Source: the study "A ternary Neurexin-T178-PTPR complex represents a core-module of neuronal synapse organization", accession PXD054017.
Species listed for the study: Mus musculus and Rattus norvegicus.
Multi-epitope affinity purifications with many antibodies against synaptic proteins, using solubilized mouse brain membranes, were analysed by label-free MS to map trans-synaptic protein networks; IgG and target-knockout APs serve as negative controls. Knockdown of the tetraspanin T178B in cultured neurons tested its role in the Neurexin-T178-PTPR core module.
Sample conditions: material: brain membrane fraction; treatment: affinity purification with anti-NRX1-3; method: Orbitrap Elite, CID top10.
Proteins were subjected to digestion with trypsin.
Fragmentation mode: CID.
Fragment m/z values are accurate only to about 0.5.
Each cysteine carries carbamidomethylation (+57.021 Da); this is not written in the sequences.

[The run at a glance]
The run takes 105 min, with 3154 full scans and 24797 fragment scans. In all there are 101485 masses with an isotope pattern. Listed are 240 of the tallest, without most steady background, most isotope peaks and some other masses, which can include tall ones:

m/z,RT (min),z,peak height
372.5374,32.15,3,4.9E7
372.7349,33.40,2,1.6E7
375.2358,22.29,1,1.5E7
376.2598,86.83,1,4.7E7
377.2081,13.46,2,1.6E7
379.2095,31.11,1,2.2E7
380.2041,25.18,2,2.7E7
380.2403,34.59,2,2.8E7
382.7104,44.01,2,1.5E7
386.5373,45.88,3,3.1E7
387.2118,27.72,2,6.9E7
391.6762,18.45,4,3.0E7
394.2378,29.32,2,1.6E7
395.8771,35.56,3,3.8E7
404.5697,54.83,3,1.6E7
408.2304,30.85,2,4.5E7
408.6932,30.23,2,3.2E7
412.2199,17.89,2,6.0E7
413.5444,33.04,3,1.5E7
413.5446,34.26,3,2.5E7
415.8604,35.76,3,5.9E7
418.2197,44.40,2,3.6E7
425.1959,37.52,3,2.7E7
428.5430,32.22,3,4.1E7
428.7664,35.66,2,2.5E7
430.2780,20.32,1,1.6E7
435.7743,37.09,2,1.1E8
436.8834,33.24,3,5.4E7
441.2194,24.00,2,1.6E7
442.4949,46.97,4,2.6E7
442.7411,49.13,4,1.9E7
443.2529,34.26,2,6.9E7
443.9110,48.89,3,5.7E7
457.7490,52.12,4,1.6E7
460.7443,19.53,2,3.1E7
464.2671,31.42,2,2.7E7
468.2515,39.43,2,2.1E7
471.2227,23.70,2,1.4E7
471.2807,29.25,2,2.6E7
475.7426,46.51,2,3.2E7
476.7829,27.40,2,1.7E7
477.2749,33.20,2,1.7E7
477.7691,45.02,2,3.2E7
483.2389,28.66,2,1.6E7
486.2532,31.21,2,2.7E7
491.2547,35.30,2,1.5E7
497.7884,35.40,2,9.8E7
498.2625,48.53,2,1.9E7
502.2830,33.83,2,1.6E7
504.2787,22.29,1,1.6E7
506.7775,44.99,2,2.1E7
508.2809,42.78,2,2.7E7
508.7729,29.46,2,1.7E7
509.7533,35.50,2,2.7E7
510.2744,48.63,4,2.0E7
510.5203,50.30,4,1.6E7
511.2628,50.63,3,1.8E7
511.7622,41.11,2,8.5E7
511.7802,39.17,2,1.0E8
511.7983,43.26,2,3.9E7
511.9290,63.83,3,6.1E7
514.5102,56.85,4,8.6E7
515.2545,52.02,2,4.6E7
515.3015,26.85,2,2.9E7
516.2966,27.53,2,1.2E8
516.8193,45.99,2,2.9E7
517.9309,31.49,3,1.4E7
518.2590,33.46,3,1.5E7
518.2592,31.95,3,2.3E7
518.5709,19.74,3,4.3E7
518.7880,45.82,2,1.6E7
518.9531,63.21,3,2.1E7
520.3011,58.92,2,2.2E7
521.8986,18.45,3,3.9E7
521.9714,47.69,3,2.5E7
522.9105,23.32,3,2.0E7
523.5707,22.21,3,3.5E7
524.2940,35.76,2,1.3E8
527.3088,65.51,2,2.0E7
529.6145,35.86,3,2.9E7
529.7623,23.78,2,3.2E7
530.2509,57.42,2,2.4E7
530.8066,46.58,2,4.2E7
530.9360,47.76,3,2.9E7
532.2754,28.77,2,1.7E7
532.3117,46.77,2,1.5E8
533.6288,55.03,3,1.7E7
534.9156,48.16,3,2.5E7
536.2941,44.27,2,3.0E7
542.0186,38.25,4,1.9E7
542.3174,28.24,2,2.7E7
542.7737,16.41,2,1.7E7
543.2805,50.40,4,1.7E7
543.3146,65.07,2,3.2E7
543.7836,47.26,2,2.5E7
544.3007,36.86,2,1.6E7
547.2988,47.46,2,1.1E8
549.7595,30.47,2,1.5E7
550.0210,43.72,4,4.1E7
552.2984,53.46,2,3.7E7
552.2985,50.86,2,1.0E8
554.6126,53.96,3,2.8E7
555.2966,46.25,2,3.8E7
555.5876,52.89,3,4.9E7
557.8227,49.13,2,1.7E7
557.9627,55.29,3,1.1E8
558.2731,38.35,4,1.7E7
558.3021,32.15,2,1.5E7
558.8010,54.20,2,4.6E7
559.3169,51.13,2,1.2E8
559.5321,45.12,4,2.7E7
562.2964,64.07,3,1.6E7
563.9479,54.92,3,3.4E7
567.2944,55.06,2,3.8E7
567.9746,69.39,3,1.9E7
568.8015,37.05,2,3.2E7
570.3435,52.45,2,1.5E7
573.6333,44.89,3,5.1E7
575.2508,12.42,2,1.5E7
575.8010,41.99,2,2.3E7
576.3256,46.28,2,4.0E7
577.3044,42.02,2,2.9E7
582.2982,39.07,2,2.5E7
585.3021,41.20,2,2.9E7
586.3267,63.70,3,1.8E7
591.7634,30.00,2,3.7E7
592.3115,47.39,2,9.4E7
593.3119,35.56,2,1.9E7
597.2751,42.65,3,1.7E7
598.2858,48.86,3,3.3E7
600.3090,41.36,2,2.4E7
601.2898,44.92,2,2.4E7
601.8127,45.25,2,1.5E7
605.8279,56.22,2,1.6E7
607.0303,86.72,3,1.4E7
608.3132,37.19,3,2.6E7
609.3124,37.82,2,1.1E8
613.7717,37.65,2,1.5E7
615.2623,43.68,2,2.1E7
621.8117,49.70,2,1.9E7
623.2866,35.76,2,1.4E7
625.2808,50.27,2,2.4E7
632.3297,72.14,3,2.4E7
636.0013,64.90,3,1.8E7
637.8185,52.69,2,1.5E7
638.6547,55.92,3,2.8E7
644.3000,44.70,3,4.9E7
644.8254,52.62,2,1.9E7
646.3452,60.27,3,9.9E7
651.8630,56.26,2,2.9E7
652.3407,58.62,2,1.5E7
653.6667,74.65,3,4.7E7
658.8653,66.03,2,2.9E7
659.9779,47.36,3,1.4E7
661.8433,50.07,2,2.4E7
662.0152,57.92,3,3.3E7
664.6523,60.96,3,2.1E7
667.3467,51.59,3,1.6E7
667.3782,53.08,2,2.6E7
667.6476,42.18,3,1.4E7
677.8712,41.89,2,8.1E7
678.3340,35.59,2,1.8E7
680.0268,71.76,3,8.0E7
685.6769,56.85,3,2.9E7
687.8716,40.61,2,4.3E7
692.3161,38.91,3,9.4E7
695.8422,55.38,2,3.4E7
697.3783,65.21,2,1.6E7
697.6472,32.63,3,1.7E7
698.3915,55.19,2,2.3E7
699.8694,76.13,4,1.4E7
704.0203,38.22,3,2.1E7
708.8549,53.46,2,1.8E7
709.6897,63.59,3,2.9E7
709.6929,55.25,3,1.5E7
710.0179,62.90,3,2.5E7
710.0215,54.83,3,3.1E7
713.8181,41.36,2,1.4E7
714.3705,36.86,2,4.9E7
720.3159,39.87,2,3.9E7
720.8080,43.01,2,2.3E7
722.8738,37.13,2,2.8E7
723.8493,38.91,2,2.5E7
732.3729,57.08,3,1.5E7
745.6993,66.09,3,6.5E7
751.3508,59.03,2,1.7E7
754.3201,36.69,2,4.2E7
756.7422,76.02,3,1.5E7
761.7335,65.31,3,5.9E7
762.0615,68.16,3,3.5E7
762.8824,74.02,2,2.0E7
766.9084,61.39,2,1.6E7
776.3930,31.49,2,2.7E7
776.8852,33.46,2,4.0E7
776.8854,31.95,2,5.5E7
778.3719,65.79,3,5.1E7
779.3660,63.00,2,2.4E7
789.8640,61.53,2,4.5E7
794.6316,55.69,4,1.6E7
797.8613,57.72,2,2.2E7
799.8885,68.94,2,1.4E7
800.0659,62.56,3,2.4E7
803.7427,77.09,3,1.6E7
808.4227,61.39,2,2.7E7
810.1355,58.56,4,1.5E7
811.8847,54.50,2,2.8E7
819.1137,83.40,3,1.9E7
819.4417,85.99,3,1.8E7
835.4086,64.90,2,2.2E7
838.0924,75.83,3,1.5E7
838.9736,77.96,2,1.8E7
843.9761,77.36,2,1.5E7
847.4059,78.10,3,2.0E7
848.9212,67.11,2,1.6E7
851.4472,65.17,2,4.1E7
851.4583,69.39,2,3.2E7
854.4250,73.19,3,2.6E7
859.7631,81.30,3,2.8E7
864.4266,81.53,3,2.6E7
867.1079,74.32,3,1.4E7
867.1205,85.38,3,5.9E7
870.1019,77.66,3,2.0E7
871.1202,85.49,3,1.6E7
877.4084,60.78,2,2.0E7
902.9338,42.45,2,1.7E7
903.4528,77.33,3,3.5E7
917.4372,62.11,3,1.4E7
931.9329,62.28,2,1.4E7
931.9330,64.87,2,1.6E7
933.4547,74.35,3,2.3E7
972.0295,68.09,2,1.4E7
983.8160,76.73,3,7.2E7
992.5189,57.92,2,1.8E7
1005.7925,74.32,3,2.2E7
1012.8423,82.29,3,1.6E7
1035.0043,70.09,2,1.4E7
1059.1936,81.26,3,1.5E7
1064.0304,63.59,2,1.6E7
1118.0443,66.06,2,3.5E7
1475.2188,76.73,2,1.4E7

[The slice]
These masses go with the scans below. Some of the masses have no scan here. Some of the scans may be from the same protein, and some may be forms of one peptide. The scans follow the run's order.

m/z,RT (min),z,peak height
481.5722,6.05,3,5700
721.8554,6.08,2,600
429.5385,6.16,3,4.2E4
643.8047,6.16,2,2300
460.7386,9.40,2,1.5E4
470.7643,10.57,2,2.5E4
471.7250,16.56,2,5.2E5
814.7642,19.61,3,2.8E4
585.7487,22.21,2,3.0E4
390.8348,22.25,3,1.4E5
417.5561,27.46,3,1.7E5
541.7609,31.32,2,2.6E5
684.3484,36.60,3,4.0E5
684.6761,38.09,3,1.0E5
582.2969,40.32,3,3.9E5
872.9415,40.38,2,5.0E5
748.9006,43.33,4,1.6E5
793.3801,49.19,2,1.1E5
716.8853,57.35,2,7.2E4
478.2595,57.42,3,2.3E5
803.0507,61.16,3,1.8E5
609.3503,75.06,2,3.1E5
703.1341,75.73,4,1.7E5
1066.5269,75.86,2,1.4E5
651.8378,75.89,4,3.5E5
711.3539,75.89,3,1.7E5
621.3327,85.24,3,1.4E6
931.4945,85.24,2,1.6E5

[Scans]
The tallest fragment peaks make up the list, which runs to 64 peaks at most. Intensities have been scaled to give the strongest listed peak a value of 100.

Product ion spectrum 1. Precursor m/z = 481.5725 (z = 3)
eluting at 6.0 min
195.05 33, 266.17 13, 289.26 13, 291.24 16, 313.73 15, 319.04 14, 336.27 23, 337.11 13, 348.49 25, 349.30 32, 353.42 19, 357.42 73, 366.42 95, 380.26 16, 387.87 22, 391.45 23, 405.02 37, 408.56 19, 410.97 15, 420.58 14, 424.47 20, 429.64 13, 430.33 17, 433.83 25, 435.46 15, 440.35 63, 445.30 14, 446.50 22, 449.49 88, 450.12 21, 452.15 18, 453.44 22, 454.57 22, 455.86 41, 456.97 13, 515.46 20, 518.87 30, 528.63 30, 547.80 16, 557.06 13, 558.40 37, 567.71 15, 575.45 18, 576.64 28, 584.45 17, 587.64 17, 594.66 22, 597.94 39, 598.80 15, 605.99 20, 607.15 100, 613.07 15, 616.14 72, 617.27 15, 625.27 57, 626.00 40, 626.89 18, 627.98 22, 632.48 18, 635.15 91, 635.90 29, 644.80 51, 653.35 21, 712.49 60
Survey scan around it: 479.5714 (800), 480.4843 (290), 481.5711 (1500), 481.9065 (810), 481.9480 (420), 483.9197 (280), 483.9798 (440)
Ions assigned: 616.14 y4, 625.27 y10²⁺, 653.35 y11²⁺ +G, 195.05 b2 +HG, 557.06 b10²⁺, 635.15 b11²⁺ +R, 617.27 y4 isotope
Call: HGPPAHDDRERR [0.95]

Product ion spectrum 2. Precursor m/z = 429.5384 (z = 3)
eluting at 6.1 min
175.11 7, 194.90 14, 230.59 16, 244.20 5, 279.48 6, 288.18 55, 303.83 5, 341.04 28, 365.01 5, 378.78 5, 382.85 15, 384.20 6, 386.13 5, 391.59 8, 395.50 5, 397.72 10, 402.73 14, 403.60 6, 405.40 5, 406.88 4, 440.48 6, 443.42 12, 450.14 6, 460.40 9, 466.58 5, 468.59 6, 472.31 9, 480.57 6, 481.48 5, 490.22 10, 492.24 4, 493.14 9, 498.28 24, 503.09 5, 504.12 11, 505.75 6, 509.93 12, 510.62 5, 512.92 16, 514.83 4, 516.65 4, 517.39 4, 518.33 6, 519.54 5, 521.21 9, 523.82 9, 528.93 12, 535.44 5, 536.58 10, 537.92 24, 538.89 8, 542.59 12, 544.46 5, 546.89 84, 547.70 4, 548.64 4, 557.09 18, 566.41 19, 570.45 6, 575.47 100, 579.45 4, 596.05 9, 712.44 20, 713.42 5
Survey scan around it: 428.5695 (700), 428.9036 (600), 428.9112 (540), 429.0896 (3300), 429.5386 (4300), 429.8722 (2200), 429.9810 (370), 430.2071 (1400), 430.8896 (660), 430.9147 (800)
Ions assigned: 175.11 y1 +R, 288.18 y4²⁺ +DRE, 498.28 y8²⁺, 546.89 y9²⁺ +P, 712.44 b7, 557.09 b10²⁺ +DRE, 443.42 y3-NH3, 230.59 b5²⁺ or y3²⁺, 460.40 y3 or b5, 575.47 y4 or y10²⁺, 713.42 b7 isotope
Call: HGPPAHDDRER [0.99]

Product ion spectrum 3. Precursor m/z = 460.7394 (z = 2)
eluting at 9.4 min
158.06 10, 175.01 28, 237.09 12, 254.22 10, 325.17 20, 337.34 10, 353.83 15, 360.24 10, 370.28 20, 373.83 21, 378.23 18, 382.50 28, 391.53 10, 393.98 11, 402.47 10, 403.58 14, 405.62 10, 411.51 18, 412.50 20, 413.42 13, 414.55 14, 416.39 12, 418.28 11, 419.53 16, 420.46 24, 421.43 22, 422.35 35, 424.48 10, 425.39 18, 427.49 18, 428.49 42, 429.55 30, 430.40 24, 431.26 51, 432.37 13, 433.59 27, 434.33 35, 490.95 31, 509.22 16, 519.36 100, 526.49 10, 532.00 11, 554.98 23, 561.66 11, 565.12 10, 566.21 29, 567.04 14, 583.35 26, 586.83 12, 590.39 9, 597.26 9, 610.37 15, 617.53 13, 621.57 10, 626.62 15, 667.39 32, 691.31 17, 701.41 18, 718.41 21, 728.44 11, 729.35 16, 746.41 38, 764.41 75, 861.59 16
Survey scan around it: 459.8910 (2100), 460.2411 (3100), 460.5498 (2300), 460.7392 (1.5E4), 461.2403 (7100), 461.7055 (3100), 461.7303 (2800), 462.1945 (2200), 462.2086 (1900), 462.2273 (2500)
Ions assigned: 509.22 y5, 610.37 y6 +T, 667.39 y7 +G, 764.41 y8 +P, 254.22 b2 +RP, 583.35 b7, 746.41 b8 +Y, 378.23 y3-NH3, 237.09 b2-NH3, 728.44 b8-H2O, 729.35 b8-NH3
Call: RPGTGGGYR [0.99]

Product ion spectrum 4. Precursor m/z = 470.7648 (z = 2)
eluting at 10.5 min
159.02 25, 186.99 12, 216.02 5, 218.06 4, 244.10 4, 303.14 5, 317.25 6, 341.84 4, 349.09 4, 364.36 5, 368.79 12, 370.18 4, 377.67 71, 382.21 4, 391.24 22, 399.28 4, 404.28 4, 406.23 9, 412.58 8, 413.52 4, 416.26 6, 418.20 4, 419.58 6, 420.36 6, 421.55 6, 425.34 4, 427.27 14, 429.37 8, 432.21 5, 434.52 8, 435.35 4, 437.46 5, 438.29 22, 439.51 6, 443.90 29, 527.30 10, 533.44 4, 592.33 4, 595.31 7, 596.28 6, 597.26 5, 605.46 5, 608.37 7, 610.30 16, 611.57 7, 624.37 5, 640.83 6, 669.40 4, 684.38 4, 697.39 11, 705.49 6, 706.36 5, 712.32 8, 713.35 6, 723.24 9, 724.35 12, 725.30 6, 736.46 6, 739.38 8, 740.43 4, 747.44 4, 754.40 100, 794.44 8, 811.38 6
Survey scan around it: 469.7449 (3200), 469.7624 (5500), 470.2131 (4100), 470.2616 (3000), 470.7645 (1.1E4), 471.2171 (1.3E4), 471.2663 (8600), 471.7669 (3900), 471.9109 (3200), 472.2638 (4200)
Ions assigned: 218.06 y2 +AK, 317.25 y3 +V, 416.26 y4 +V, 610.30 y6 +GH, 697.39 y7 +S, 754.40 y8 +G, 377.67 y8²⁺, 427.27 y9²⁺ +V, 186.99 b2 +SV, 244.10 b3 +G, 624.37 b7, 723.24 b8 +V, 794.44 b9 +A, 592.33 y6-H2O, 736.46 y8-H2O, 368.79 y8-H2O²⁺, 370.18 b5-H2O, 159.02 a2, 216.02 a3, 303.14 a4
Call: SVGSGHVVAK [0.99]

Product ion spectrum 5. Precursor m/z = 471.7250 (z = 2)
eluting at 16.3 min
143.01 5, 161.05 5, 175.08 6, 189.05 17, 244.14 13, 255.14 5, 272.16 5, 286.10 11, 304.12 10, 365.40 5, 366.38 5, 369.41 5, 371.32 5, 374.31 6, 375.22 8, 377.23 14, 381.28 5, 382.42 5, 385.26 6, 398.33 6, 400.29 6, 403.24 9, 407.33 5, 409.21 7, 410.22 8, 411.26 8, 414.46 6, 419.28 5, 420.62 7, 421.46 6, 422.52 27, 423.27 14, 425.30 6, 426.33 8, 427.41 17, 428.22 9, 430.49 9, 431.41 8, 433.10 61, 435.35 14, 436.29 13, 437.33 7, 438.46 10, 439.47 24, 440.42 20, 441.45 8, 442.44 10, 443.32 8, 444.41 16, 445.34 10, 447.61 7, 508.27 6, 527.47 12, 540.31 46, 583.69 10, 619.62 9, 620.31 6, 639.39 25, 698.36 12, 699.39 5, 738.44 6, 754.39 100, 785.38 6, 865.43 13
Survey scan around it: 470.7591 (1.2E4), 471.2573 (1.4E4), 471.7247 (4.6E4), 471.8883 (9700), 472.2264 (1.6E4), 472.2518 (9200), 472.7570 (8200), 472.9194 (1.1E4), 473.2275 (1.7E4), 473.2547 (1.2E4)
Ions assigned: 377.23 y3 +TEK, 540.31 y4 +Y, 639.39 y5 +V, 754.39 y6 +D, 189.05 b2 +ST, 304.12 b3 +D, 403.24 b4 +V, 286.10 b3-H2O, 385.26 b4-H2O, 161.05 a2, 375.22 a4
Call: STDVYTEK [0.99]

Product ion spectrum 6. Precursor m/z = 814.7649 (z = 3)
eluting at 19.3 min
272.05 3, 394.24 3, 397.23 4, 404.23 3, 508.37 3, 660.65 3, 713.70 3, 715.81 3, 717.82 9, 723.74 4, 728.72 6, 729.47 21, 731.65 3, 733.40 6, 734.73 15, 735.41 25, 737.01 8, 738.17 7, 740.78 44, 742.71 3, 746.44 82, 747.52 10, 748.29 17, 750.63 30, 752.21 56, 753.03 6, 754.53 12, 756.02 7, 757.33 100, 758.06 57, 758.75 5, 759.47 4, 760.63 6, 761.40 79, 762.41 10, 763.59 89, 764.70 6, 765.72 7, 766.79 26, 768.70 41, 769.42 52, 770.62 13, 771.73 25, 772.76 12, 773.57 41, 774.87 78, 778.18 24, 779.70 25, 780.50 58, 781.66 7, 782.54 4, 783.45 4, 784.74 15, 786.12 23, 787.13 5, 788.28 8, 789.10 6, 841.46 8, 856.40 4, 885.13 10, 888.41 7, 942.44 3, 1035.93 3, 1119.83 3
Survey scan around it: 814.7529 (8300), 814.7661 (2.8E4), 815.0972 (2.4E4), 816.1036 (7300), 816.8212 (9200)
Ions assigned: -
Call: unknown

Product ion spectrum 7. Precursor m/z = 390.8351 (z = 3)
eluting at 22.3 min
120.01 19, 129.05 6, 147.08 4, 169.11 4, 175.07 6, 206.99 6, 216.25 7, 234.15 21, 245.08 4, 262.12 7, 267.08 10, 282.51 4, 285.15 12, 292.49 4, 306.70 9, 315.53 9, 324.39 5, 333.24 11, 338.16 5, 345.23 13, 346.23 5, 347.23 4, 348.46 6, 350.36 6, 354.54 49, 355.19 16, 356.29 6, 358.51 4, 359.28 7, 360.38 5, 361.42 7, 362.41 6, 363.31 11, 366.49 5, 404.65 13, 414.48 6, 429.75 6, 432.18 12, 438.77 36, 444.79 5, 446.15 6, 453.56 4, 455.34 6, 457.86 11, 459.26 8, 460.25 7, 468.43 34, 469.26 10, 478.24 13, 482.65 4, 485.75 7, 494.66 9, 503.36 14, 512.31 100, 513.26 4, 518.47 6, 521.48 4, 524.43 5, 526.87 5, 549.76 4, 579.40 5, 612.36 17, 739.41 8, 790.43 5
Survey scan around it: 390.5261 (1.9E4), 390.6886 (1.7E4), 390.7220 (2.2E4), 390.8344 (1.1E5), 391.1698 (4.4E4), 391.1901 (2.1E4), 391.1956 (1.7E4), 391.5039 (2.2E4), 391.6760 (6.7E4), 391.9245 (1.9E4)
Ions assigned: 147.08 y1 +K, 234.15 y2 +S, 363.31 y3 +E, 478.24 y4 +D, 579.40 y5 +T, 739.41 y6 +C, 438.77 y7²⁺ +H, 512.31 y8²⁺ +F, 432.18 b3 +FFH, 404.65 b6²⁺ +CTD, 345.23 y3-H2O, 503.36 y8-H2O²⁺, 267.08 a2, 120.01 immonium F
Call: FFHCTDESK [0.99]

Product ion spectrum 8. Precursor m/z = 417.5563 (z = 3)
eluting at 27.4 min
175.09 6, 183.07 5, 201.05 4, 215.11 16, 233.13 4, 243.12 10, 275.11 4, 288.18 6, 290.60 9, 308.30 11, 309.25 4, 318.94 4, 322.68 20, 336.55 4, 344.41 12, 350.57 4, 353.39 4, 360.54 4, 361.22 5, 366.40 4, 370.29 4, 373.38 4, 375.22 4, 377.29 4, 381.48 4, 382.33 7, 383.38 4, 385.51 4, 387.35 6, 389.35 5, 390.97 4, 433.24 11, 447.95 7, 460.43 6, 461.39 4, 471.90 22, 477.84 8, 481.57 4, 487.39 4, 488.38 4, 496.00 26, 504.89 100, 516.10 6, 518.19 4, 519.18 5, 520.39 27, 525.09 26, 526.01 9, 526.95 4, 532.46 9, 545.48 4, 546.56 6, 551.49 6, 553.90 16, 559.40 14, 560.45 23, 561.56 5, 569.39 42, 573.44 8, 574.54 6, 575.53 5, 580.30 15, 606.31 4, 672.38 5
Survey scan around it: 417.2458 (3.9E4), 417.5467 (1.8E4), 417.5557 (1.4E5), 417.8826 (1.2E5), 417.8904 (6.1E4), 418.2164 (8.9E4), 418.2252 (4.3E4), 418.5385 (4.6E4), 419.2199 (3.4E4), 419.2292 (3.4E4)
Ions assigned: 275.11 y2 +KK, 559.40 y4 +FH, 504.89 y8²⁺, 569.39 y9²⁺ +E, 243.12 b2 +LE, 496.00 y8-H2O²⁺, 560.45 y9-H2O²⁺, 215.11 a2
Call: LENSTFFHKK [0.60]

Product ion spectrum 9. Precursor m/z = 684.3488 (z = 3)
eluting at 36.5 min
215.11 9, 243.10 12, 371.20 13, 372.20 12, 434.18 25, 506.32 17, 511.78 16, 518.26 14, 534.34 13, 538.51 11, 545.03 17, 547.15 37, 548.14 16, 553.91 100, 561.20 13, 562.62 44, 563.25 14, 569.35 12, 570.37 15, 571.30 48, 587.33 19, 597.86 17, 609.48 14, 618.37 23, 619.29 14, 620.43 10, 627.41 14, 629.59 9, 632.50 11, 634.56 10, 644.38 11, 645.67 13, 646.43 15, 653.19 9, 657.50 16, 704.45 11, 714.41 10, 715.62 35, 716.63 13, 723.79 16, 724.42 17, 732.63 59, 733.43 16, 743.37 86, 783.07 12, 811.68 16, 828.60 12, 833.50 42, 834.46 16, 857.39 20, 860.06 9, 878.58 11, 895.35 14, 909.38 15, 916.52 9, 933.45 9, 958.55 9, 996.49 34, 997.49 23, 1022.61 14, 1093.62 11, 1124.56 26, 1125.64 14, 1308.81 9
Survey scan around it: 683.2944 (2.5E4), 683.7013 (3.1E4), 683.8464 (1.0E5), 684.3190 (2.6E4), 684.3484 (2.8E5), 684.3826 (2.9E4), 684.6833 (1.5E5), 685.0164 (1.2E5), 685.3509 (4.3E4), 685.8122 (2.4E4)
Ions assigned: 518.26 y5, 646.43 y6 +Q, 743.37 y7 +P, 857.39 y8 +N, 958.55 y9 +T, 732.63 y15²⁺, 587.33 b6, 909.38 b10, 1022.61 b11 +L, 511.78 b11²⁺, 1093.62 b12 +A, 547.15 b12²⁺, 597.86 b13²⁺ +T, 1308.81 b14 +N, 860.06 b18²⁺, 895.35 b19²⁺ +A, 569.35 b6-H2O, 538.51 b12-H2O²⁺
Call: IGNSTNPGPALATNPQNAASR [0.90]

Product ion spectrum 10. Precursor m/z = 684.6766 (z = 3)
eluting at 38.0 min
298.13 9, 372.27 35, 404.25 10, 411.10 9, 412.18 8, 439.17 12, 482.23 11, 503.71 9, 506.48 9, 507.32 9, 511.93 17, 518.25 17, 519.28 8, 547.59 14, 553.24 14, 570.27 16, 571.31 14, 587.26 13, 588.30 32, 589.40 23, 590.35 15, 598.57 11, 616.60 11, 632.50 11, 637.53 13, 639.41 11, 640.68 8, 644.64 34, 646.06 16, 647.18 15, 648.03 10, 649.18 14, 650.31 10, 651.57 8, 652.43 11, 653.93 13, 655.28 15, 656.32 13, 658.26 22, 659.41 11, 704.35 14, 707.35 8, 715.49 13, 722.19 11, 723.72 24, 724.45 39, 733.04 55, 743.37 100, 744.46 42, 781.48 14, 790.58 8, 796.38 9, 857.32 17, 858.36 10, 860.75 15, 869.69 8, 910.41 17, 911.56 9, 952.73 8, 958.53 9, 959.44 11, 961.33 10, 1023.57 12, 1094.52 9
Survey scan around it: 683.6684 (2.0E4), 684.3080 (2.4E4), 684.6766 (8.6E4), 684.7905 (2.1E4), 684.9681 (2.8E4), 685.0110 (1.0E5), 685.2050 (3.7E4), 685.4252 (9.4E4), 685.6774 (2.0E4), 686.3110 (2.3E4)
Against scan 9, this peptide measures about 0.98 Da heavier. Shared peaks include that scan's y5, y7, y8, y9 and y15²⁺.
Ions assigned: 404.25 y4, 518.25 y5 +N, 743.37 y7 +PQ, 372.27 y7²⁺, 857.32 y8 +N, 958.53 y9 +T, 733.04 y15²⁺, 588.30 b6, 910.41 b10, 1023.57 b11 +L, 1094.52 b12 +A, 655.28 b14²⁺ +TN, 570.27 b6-H2O, 598.57 b13²⁺ or y12-H2O²⁺, 744.46 y7 isotope, 858.36 y8 isotope, 911.56 b10 isotope
Call: IGN[Deamidated]STNPGPALATNPQNAASR [0.75]; alternatively IGNSTN[Deamidated]PGPALATNPQNAASR [0.15]

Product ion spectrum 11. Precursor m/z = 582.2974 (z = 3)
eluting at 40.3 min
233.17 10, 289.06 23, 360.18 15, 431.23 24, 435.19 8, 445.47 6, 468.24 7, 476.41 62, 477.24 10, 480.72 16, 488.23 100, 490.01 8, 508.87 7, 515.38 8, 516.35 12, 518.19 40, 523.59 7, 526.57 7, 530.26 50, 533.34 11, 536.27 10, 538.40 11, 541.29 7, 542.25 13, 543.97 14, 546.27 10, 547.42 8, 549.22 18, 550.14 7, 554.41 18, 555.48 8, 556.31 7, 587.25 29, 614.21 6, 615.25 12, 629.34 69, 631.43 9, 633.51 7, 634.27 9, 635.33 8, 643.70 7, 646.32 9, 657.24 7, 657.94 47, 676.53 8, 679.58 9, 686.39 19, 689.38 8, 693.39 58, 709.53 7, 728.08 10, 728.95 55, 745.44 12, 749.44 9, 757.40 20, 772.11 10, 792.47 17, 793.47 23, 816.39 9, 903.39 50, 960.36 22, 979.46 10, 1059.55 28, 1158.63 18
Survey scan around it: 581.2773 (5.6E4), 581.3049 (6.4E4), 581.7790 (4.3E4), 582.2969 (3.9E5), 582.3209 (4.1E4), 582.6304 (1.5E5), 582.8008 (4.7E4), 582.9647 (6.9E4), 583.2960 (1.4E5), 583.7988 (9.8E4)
Ions assigned: 289.06 y3 +GGR, 360.18 y4 +A, 431.23 y5 +A, 488.23 y6 +G, 587.25 y7 +V, 686.39 y8 +V, 541.29 y13²⁺, 903.39 b12, 960.36 b13 +G, 480.72 b13²⁺, 1059.55 b14 +V, 530.26 b14²⁺, 1158.63 b15 +V, 629.34 b16²⁺ +V, 657.94 b17²⁺ +G, 693.39 b18²⁺ +A, 728.95 b19²⁺ +A, 757.40 b20²⁺ +G, 646.32 b9-H2O, 435.19 a6
Call: YGAGGGGSGPAAGVVVGAAGGR [0.90]

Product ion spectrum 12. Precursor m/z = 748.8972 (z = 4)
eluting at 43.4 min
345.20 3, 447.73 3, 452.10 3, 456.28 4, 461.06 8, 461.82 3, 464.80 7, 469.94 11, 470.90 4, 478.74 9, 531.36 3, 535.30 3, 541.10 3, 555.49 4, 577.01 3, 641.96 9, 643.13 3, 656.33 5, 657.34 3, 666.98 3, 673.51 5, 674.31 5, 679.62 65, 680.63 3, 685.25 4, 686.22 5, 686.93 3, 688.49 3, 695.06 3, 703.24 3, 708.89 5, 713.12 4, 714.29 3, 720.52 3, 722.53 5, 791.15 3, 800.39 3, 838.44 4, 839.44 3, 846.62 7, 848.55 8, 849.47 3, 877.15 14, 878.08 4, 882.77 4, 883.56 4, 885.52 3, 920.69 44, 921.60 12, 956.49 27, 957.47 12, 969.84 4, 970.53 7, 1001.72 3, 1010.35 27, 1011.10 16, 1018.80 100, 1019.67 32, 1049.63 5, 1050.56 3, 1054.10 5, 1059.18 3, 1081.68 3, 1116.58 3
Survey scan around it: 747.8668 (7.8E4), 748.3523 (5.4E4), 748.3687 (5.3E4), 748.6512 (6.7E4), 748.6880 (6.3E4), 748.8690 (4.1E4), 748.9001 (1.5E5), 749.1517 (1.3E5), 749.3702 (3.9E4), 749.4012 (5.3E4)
Ions assigned: 345.20 y3 +LGR, 920.69 y17²⁺, 970.53 y18²⁺ +V, 1018.80 y19²⁺ +P, 679.62 y19³⁺, 656.33 b5, 956.49 b9, 478.74 b9²⁺, 469.94 b9-H2O²⁺, 1010.35 y19-H2O²⁺ or y19-NH3²⁺, 957.47 b9 isotope
Call: RKENQGSGVPVSGPN[Deamidated]LSTTRPIQQDLGR [0.30]; alternatively RKENQGSGVPVSGPNLSTTRPIQQ[Deamidated]DLGR [0.20]; alternatively RKENQGSGVPVSGPNLSTTRPIQ[Deamidated]QDLGR [0.20]; alternatively RKEN[Deamidated]QGSGVPVSGPNLSTTRPIQQDLGR [0.10]

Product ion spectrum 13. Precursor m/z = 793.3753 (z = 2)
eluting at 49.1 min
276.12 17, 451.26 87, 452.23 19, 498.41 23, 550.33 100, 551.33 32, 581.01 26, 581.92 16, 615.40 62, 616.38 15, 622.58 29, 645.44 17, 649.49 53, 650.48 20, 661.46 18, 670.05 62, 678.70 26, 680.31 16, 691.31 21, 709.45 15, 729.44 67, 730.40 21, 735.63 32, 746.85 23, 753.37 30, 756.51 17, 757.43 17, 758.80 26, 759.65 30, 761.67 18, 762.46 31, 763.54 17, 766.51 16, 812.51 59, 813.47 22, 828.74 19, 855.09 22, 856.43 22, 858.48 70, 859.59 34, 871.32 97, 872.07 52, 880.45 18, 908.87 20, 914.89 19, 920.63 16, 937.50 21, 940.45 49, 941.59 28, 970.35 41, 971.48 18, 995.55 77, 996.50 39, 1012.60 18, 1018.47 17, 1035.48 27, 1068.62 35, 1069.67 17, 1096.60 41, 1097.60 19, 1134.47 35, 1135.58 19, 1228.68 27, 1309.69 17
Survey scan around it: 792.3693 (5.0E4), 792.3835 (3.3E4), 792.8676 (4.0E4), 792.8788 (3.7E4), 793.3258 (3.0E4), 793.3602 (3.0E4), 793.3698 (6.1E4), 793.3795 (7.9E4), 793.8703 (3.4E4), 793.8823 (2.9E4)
Ions assigned: 451.26 y3 +FER, 550.33 y4 +V, 649.49 y5 +V, 812.51 y6 +Y, 940.45 y7 +Q, 1068.62 y8 +Q, 1228.68 y9 +C, 645.44 b5, 1035.48 b8 +QYV, 1134.47 b9 +V, 1018.47 b8-NH3, 452.23 y3 isotope, 551.33 y4 isotope, 650.48 y5 isotope, 813.47 y6 isotope, 941.59 y7 isotope, 1069.67 y8 isotope, 1135.58 b9 isotope
Call: LDQCQQYVVFER at M+1 [0.85]

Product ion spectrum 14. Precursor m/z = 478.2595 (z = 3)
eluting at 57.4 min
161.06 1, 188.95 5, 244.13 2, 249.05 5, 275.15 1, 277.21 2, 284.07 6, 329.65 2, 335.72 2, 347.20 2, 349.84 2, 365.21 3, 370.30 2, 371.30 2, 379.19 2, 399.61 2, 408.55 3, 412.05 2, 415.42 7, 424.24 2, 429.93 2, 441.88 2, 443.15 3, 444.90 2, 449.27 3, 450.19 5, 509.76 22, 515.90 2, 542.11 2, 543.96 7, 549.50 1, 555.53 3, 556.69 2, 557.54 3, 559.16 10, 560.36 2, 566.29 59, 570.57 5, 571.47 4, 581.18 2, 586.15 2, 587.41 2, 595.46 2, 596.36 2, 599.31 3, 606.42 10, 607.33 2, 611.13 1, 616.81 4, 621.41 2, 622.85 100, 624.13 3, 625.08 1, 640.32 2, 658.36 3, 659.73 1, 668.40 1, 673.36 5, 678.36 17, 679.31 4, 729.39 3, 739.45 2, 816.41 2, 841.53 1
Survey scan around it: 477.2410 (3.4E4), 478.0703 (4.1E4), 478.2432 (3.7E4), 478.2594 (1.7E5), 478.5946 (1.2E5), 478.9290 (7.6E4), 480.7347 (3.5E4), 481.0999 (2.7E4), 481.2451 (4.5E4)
Ions assigned: 559.16 y4, 658.36 y5 +V, 729.39 y6 +A, 365.21 y6²⁺, 816.41 y7 +S, 509.76 y9²⁺ +AM, 566.29 y10²⁺ +L, 622.85 y11²⁺ +I, 673.36 y12²⁺ +T, 188.95 b2 +ST, 284.07 b3-H2O, 599.31 b6-H2O, 560.36 y4 isotope
Call: STILAMSAVFHQK [0.99]

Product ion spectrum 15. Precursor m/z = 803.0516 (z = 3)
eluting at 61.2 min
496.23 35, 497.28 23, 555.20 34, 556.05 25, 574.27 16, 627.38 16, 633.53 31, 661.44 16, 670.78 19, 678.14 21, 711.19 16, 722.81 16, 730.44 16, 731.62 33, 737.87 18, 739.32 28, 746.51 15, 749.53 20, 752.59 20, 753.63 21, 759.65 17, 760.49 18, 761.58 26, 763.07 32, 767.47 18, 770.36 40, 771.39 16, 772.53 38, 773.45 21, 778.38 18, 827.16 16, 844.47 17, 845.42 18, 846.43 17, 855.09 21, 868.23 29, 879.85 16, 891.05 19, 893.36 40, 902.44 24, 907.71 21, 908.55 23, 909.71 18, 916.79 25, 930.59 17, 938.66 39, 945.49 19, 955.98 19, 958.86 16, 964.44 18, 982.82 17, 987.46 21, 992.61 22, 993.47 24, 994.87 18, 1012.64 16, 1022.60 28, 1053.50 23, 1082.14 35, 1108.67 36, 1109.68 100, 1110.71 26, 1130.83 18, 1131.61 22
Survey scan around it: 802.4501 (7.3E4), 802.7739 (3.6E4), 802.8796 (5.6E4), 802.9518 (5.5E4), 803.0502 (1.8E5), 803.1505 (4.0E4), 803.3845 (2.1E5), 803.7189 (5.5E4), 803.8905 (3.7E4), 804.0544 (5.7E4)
Ions assigned: 778.38 y6, 893.36 y7 +D, 1053.50 y8 +C, 670.78 y11²⁺ +TGE, 770.36 y13²⁺ +AQ, 827.16 y14²⁺ +L, 891.05 y15²⁺ +Q, 627.38 b6, 678.14 b13²⁺
Call: LLEAAEQLAQTGECDPEEIYK [0.90]

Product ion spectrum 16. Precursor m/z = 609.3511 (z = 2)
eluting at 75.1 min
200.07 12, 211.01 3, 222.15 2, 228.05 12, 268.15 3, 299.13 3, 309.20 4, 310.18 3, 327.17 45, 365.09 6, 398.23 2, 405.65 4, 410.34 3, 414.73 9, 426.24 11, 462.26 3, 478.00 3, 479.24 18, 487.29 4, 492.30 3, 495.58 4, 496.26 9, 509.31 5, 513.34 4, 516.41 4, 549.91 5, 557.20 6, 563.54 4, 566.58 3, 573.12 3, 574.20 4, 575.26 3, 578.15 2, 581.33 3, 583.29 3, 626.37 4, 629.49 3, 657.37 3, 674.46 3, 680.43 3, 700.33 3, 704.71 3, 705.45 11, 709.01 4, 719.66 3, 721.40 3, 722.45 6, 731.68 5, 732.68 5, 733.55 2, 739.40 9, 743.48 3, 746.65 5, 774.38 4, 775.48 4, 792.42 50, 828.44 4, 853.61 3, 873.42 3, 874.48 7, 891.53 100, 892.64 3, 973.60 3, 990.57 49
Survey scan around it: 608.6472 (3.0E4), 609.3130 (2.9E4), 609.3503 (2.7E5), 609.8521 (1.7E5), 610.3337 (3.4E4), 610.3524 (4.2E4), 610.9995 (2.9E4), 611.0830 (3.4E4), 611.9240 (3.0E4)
Ions assigned: 365.09 y3 +SMK, 479.24 y4 +N, 705.45 y6 +LL, 792.42 y7 +S, 891.53 y8 +V, 990.57 y9 +V, 228.05 b2 +NL, 327.17 b3 +V, 426.24 b4 +V, 513.34 b5 +S, 626.37 b6 +L, 739.40 b7 +L, 853.61 b8 +N, 574.20 y5-H2O, 774.38 y7-H2O, 873.42 y8-H2O, 874.48 y8-NH3, 973.60 y9-NH3, 211.01 b2-NH3, 309.20 b3-H2O, 496.26 b5-NH3, 721.40 b7-H2O, 722.45 b7-NH3, 200.07 a2, 299.13 a3, 398.23 a4, 892.64 y8 isotope
Call: NLVVSLLNSMK [0.99]

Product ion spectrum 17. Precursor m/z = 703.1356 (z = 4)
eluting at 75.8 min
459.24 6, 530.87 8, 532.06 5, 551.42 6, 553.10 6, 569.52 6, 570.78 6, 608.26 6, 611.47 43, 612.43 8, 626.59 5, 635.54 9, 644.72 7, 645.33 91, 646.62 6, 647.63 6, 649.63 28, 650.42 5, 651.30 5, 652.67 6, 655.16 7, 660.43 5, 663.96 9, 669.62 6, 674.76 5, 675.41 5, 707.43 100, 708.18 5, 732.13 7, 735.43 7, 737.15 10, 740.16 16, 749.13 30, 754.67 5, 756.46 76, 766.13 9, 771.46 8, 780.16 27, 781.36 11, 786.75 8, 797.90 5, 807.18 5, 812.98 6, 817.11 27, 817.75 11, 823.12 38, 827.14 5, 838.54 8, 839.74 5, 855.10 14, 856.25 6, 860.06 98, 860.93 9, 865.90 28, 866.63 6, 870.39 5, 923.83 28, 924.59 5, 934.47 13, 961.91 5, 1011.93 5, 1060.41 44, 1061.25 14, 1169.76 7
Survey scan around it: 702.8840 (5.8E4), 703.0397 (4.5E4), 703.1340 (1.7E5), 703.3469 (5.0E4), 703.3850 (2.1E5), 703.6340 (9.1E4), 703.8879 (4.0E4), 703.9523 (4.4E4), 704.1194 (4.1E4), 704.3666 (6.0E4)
Ions assigned: 934.47 y7, 737.15 y12²⁺, 786.75 y13²⁺ +V, 855.10 y14²⁺ +H, 1060.41 y18²⁺, 707.43 y18³⁺, 756.46 y19³⁺ +F, 780.16 y20³⁺ +A, 823.12 y21³⁺ +E, 817.75 b15²⁺, 645.33 y10²⁺ or y16-H2O³⁺, 865.90 y22³⁺ or b16-NH3²⁺
Call: TLQEAFPAEIHVALIIKPDNFWQK at M+1 [0.98]

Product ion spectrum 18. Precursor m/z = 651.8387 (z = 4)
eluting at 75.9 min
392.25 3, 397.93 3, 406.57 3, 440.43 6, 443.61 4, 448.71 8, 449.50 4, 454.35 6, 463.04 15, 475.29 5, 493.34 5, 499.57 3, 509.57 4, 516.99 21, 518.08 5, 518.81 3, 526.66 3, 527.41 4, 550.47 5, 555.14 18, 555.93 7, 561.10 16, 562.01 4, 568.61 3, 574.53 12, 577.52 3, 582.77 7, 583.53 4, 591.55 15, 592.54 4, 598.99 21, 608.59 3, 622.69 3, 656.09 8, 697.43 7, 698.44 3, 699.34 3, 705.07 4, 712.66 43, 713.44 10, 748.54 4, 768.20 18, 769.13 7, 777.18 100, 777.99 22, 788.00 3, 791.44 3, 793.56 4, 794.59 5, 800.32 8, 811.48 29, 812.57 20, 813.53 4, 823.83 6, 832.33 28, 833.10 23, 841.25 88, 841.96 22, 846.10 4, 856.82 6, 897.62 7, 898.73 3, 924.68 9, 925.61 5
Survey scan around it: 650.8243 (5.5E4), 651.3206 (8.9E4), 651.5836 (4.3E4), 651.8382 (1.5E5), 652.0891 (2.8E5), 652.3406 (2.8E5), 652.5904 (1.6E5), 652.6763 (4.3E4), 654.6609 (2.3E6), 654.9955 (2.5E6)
Ions assigned: 748.54 y6, 516.99 y8²⁺ +FH, 574.53 y9²⁺ +D, 712.66 y11²⁺ +IY, 777.18 y12²⁺ +E, 841.25 y13²⁺ +Q, 561.10 y13³⁺, 598.99 y14³⁺ +I, 493.34 b4, 697.43 b6 +FG, 811.48 b7 +N, 924.68 b8 +I, 463.04 b8²⁺, 591.55 b10²⁺ +QE, 656.09 y10²⁺ or y16³⁺, 698.44 b6 isotope, 925.61 b8 isotope
Call: EHIIFGNIQEIYDFHNNIFLK [0.99]

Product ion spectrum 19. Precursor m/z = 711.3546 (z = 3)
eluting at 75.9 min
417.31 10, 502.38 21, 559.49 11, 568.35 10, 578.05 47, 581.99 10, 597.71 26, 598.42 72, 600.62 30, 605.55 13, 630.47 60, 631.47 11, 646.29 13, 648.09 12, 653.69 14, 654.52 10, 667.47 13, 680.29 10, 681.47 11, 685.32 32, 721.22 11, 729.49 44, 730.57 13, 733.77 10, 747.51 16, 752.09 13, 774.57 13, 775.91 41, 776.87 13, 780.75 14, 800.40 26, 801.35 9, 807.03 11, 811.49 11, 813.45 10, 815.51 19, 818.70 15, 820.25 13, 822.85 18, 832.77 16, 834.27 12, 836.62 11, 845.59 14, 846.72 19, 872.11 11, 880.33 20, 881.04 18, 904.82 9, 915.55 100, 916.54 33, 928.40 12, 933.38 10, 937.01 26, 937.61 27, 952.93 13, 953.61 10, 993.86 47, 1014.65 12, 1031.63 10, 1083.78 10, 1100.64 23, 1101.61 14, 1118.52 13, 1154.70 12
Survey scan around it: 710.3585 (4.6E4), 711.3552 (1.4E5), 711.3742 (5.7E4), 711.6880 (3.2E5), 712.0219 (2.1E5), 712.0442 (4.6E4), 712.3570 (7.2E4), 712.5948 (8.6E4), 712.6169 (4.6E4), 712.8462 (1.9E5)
Ions assigned: 502.38 y4, 630.47 y5 +Q, 729.49 y6 +V, 800.40 y7 +A, 915.55 y8 +D, 1014.65 y9 +V, 685.32 b6, 1118.52 b10, 752.09 b14²⁺, 937.01 b17²⁺ +QEL, 993.86 b18²⁺ +I, 568.35 b5-H2O, 631.47 y5 isotope, 730.57 y6 isotope, 801.35 y7 isotope
Call: EVLEDVCADSVDAVQELIK [0.99]

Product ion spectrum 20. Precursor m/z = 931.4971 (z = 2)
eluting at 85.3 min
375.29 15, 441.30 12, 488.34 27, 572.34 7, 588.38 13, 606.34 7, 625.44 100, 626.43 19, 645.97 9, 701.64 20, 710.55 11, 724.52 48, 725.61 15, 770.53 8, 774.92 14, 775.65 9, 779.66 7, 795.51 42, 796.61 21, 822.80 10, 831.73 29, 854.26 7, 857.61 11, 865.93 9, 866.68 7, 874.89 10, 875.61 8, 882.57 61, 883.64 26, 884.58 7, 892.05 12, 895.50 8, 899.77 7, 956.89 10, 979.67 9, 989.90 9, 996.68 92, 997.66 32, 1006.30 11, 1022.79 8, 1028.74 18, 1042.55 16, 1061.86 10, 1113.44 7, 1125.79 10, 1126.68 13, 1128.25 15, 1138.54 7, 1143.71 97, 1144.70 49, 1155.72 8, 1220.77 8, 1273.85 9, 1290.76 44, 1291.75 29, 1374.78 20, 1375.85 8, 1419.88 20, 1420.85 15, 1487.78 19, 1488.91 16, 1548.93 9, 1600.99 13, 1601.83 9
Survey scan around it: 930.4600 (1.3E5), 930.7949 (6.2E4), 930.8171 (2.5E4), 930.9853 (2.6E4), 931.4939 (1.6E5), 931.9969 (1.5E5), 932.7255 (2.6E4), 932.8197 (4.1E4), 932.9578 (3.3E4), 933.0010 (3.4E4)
Ions assigned: 375.29 y3 +LSR, 488.34 y4 +L, 625.44 y5 +H, 724.52 y6 +V, 795.51 y7 +A, 882.57 y8 +S, 996.68 y9 +N, 1143.71 y10 +F, 1290.76 y11 +F, 645.97 y11²⁺, 1419.88 y12 +E, 710.55 y12²⁺, 1548.93 y13 +E, 774.92 y13²⁺, 831.73 y14²⁺ +L, 572.34 b5, 1138.54 b10, 1374.78 b12 +VH, 1487.78 b13 +L, 1600.99 b14 +L, 979.67 y9-NH3, 1126.68 y10-NH3, 1220.77 b11-NH3, 626.43 y5 isotope, 725.61 y6 isotope, 796.61 y7 isotope, 883.64 y8 isotope, 997.66 y9 isotope, 1144.70 y10 isotope, 1291.75 y11 isotope, 1375.85 b12 isotope, 1420.85 y12 isotope, 1488.91 b13 isotope, 1601.83 b14 isotope
Call: LSLEEFFNSAVHLLSR [0.99]

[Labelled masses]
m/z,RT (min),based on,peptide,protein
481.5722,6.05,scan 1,HGPPAHDDRERR,Cacna1a
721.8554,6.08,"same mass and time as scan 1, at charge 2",HGPPAHDDRERR,Cacna1a
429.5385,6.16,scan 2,HGPPAHDDRER,Cacna1a
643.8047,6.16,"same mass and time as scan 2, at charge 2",HGPPAHDDRER,Cacna1a
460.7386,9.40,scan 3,RPGTGGGYR,Shisa7
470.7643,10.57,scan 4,SVGSGHVVAK,Pcdha10
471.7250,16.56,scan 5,STDVYTEK,Sdc2
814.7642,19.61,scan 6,unassigned,-
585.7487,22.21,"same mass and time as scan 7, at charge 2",FFHCTDESK,Cacna1a
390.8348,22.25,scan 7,FFHCTDESK,Cacna1a
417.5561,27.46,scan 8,LENSTFFHKK (uncertain),"Cacna1a, if the peptide is right"
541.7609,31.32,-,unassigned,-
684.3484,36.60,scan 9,IGNSTNPGPALATNPQNAASR,Cacna1a
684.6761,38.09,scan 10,IGN[Deamidated]STNPGPALATNPQNAASR (site uncertain),Cacna1a
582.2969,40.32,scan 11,YGAGGGGSGPAAGVVVGAAGGR,Cacna1a
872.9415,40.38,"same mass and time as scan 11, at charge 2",YGAGGGGSGPAAGVVVGAAGGR,Cacna1a
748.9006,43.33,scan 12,RKENQGSGVPVSGPN[Deamidated]LSTTRPIQQDLGR (only a guess),"Cacna1a, if the peptide is right"
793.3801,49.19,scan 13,LDQCQQYVVFER at M+1,Kalrn (or a close relative)
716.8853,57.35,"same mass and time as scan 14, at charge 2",STILAMSAVFHQK,Kalrn
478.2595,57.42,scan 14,STILAMSAVFHQK,Kalrn
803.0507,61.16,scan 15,LLEAAEQLAQTGECDPEEIYK,Kalrn
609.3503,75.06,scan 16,NLVVSLLNSMK,Cacna1a (or a close relative)
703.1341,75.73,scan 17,TLQEAFPAEIHVALIIKPDNFWQK at M+1,Kalrn
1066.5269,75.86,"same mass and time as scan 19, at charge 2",EVLEDVCADSVDAVQELIK,Kalrn
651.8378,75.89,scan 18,EHIIFGNIQEIYDFHNNIFLK,Kalrn
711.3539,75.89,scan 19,EVLEDVCADSVDAVQELIK,Kalrn
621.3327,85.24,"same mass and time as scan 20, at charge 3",LSLEEFFNSAVHLLSR,Kalrn
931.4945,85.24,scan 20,LSLEEFFNSAVHLLSR,Kalrn

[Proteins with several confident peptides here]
- Scans 1, 2, 7, 9, 10, 11 and 16: 6 peptides of Voltage-dependent P/Q-type calcium channel subunit alpha-1A (Cacna1a, P97445). These scans cover residues 12-33, 604-614, 972-983, 1055-1075 and 1354-1362 of its 2368 residues. 1 of the peptides could also come from a close relative. Scans 8 and 12 may belong here too.
- Scans 13, 14, 15, 17, 18, 19 and 20: 7 peptides of Kalirin (Kalrn, A2CG49). These scans cover residues 96-119, 170-185, 393-405, 579-599, 645-663, 1099-1110 and 1299-1319 of its 2964 residues. 1 of the peptides could also come from a close relative.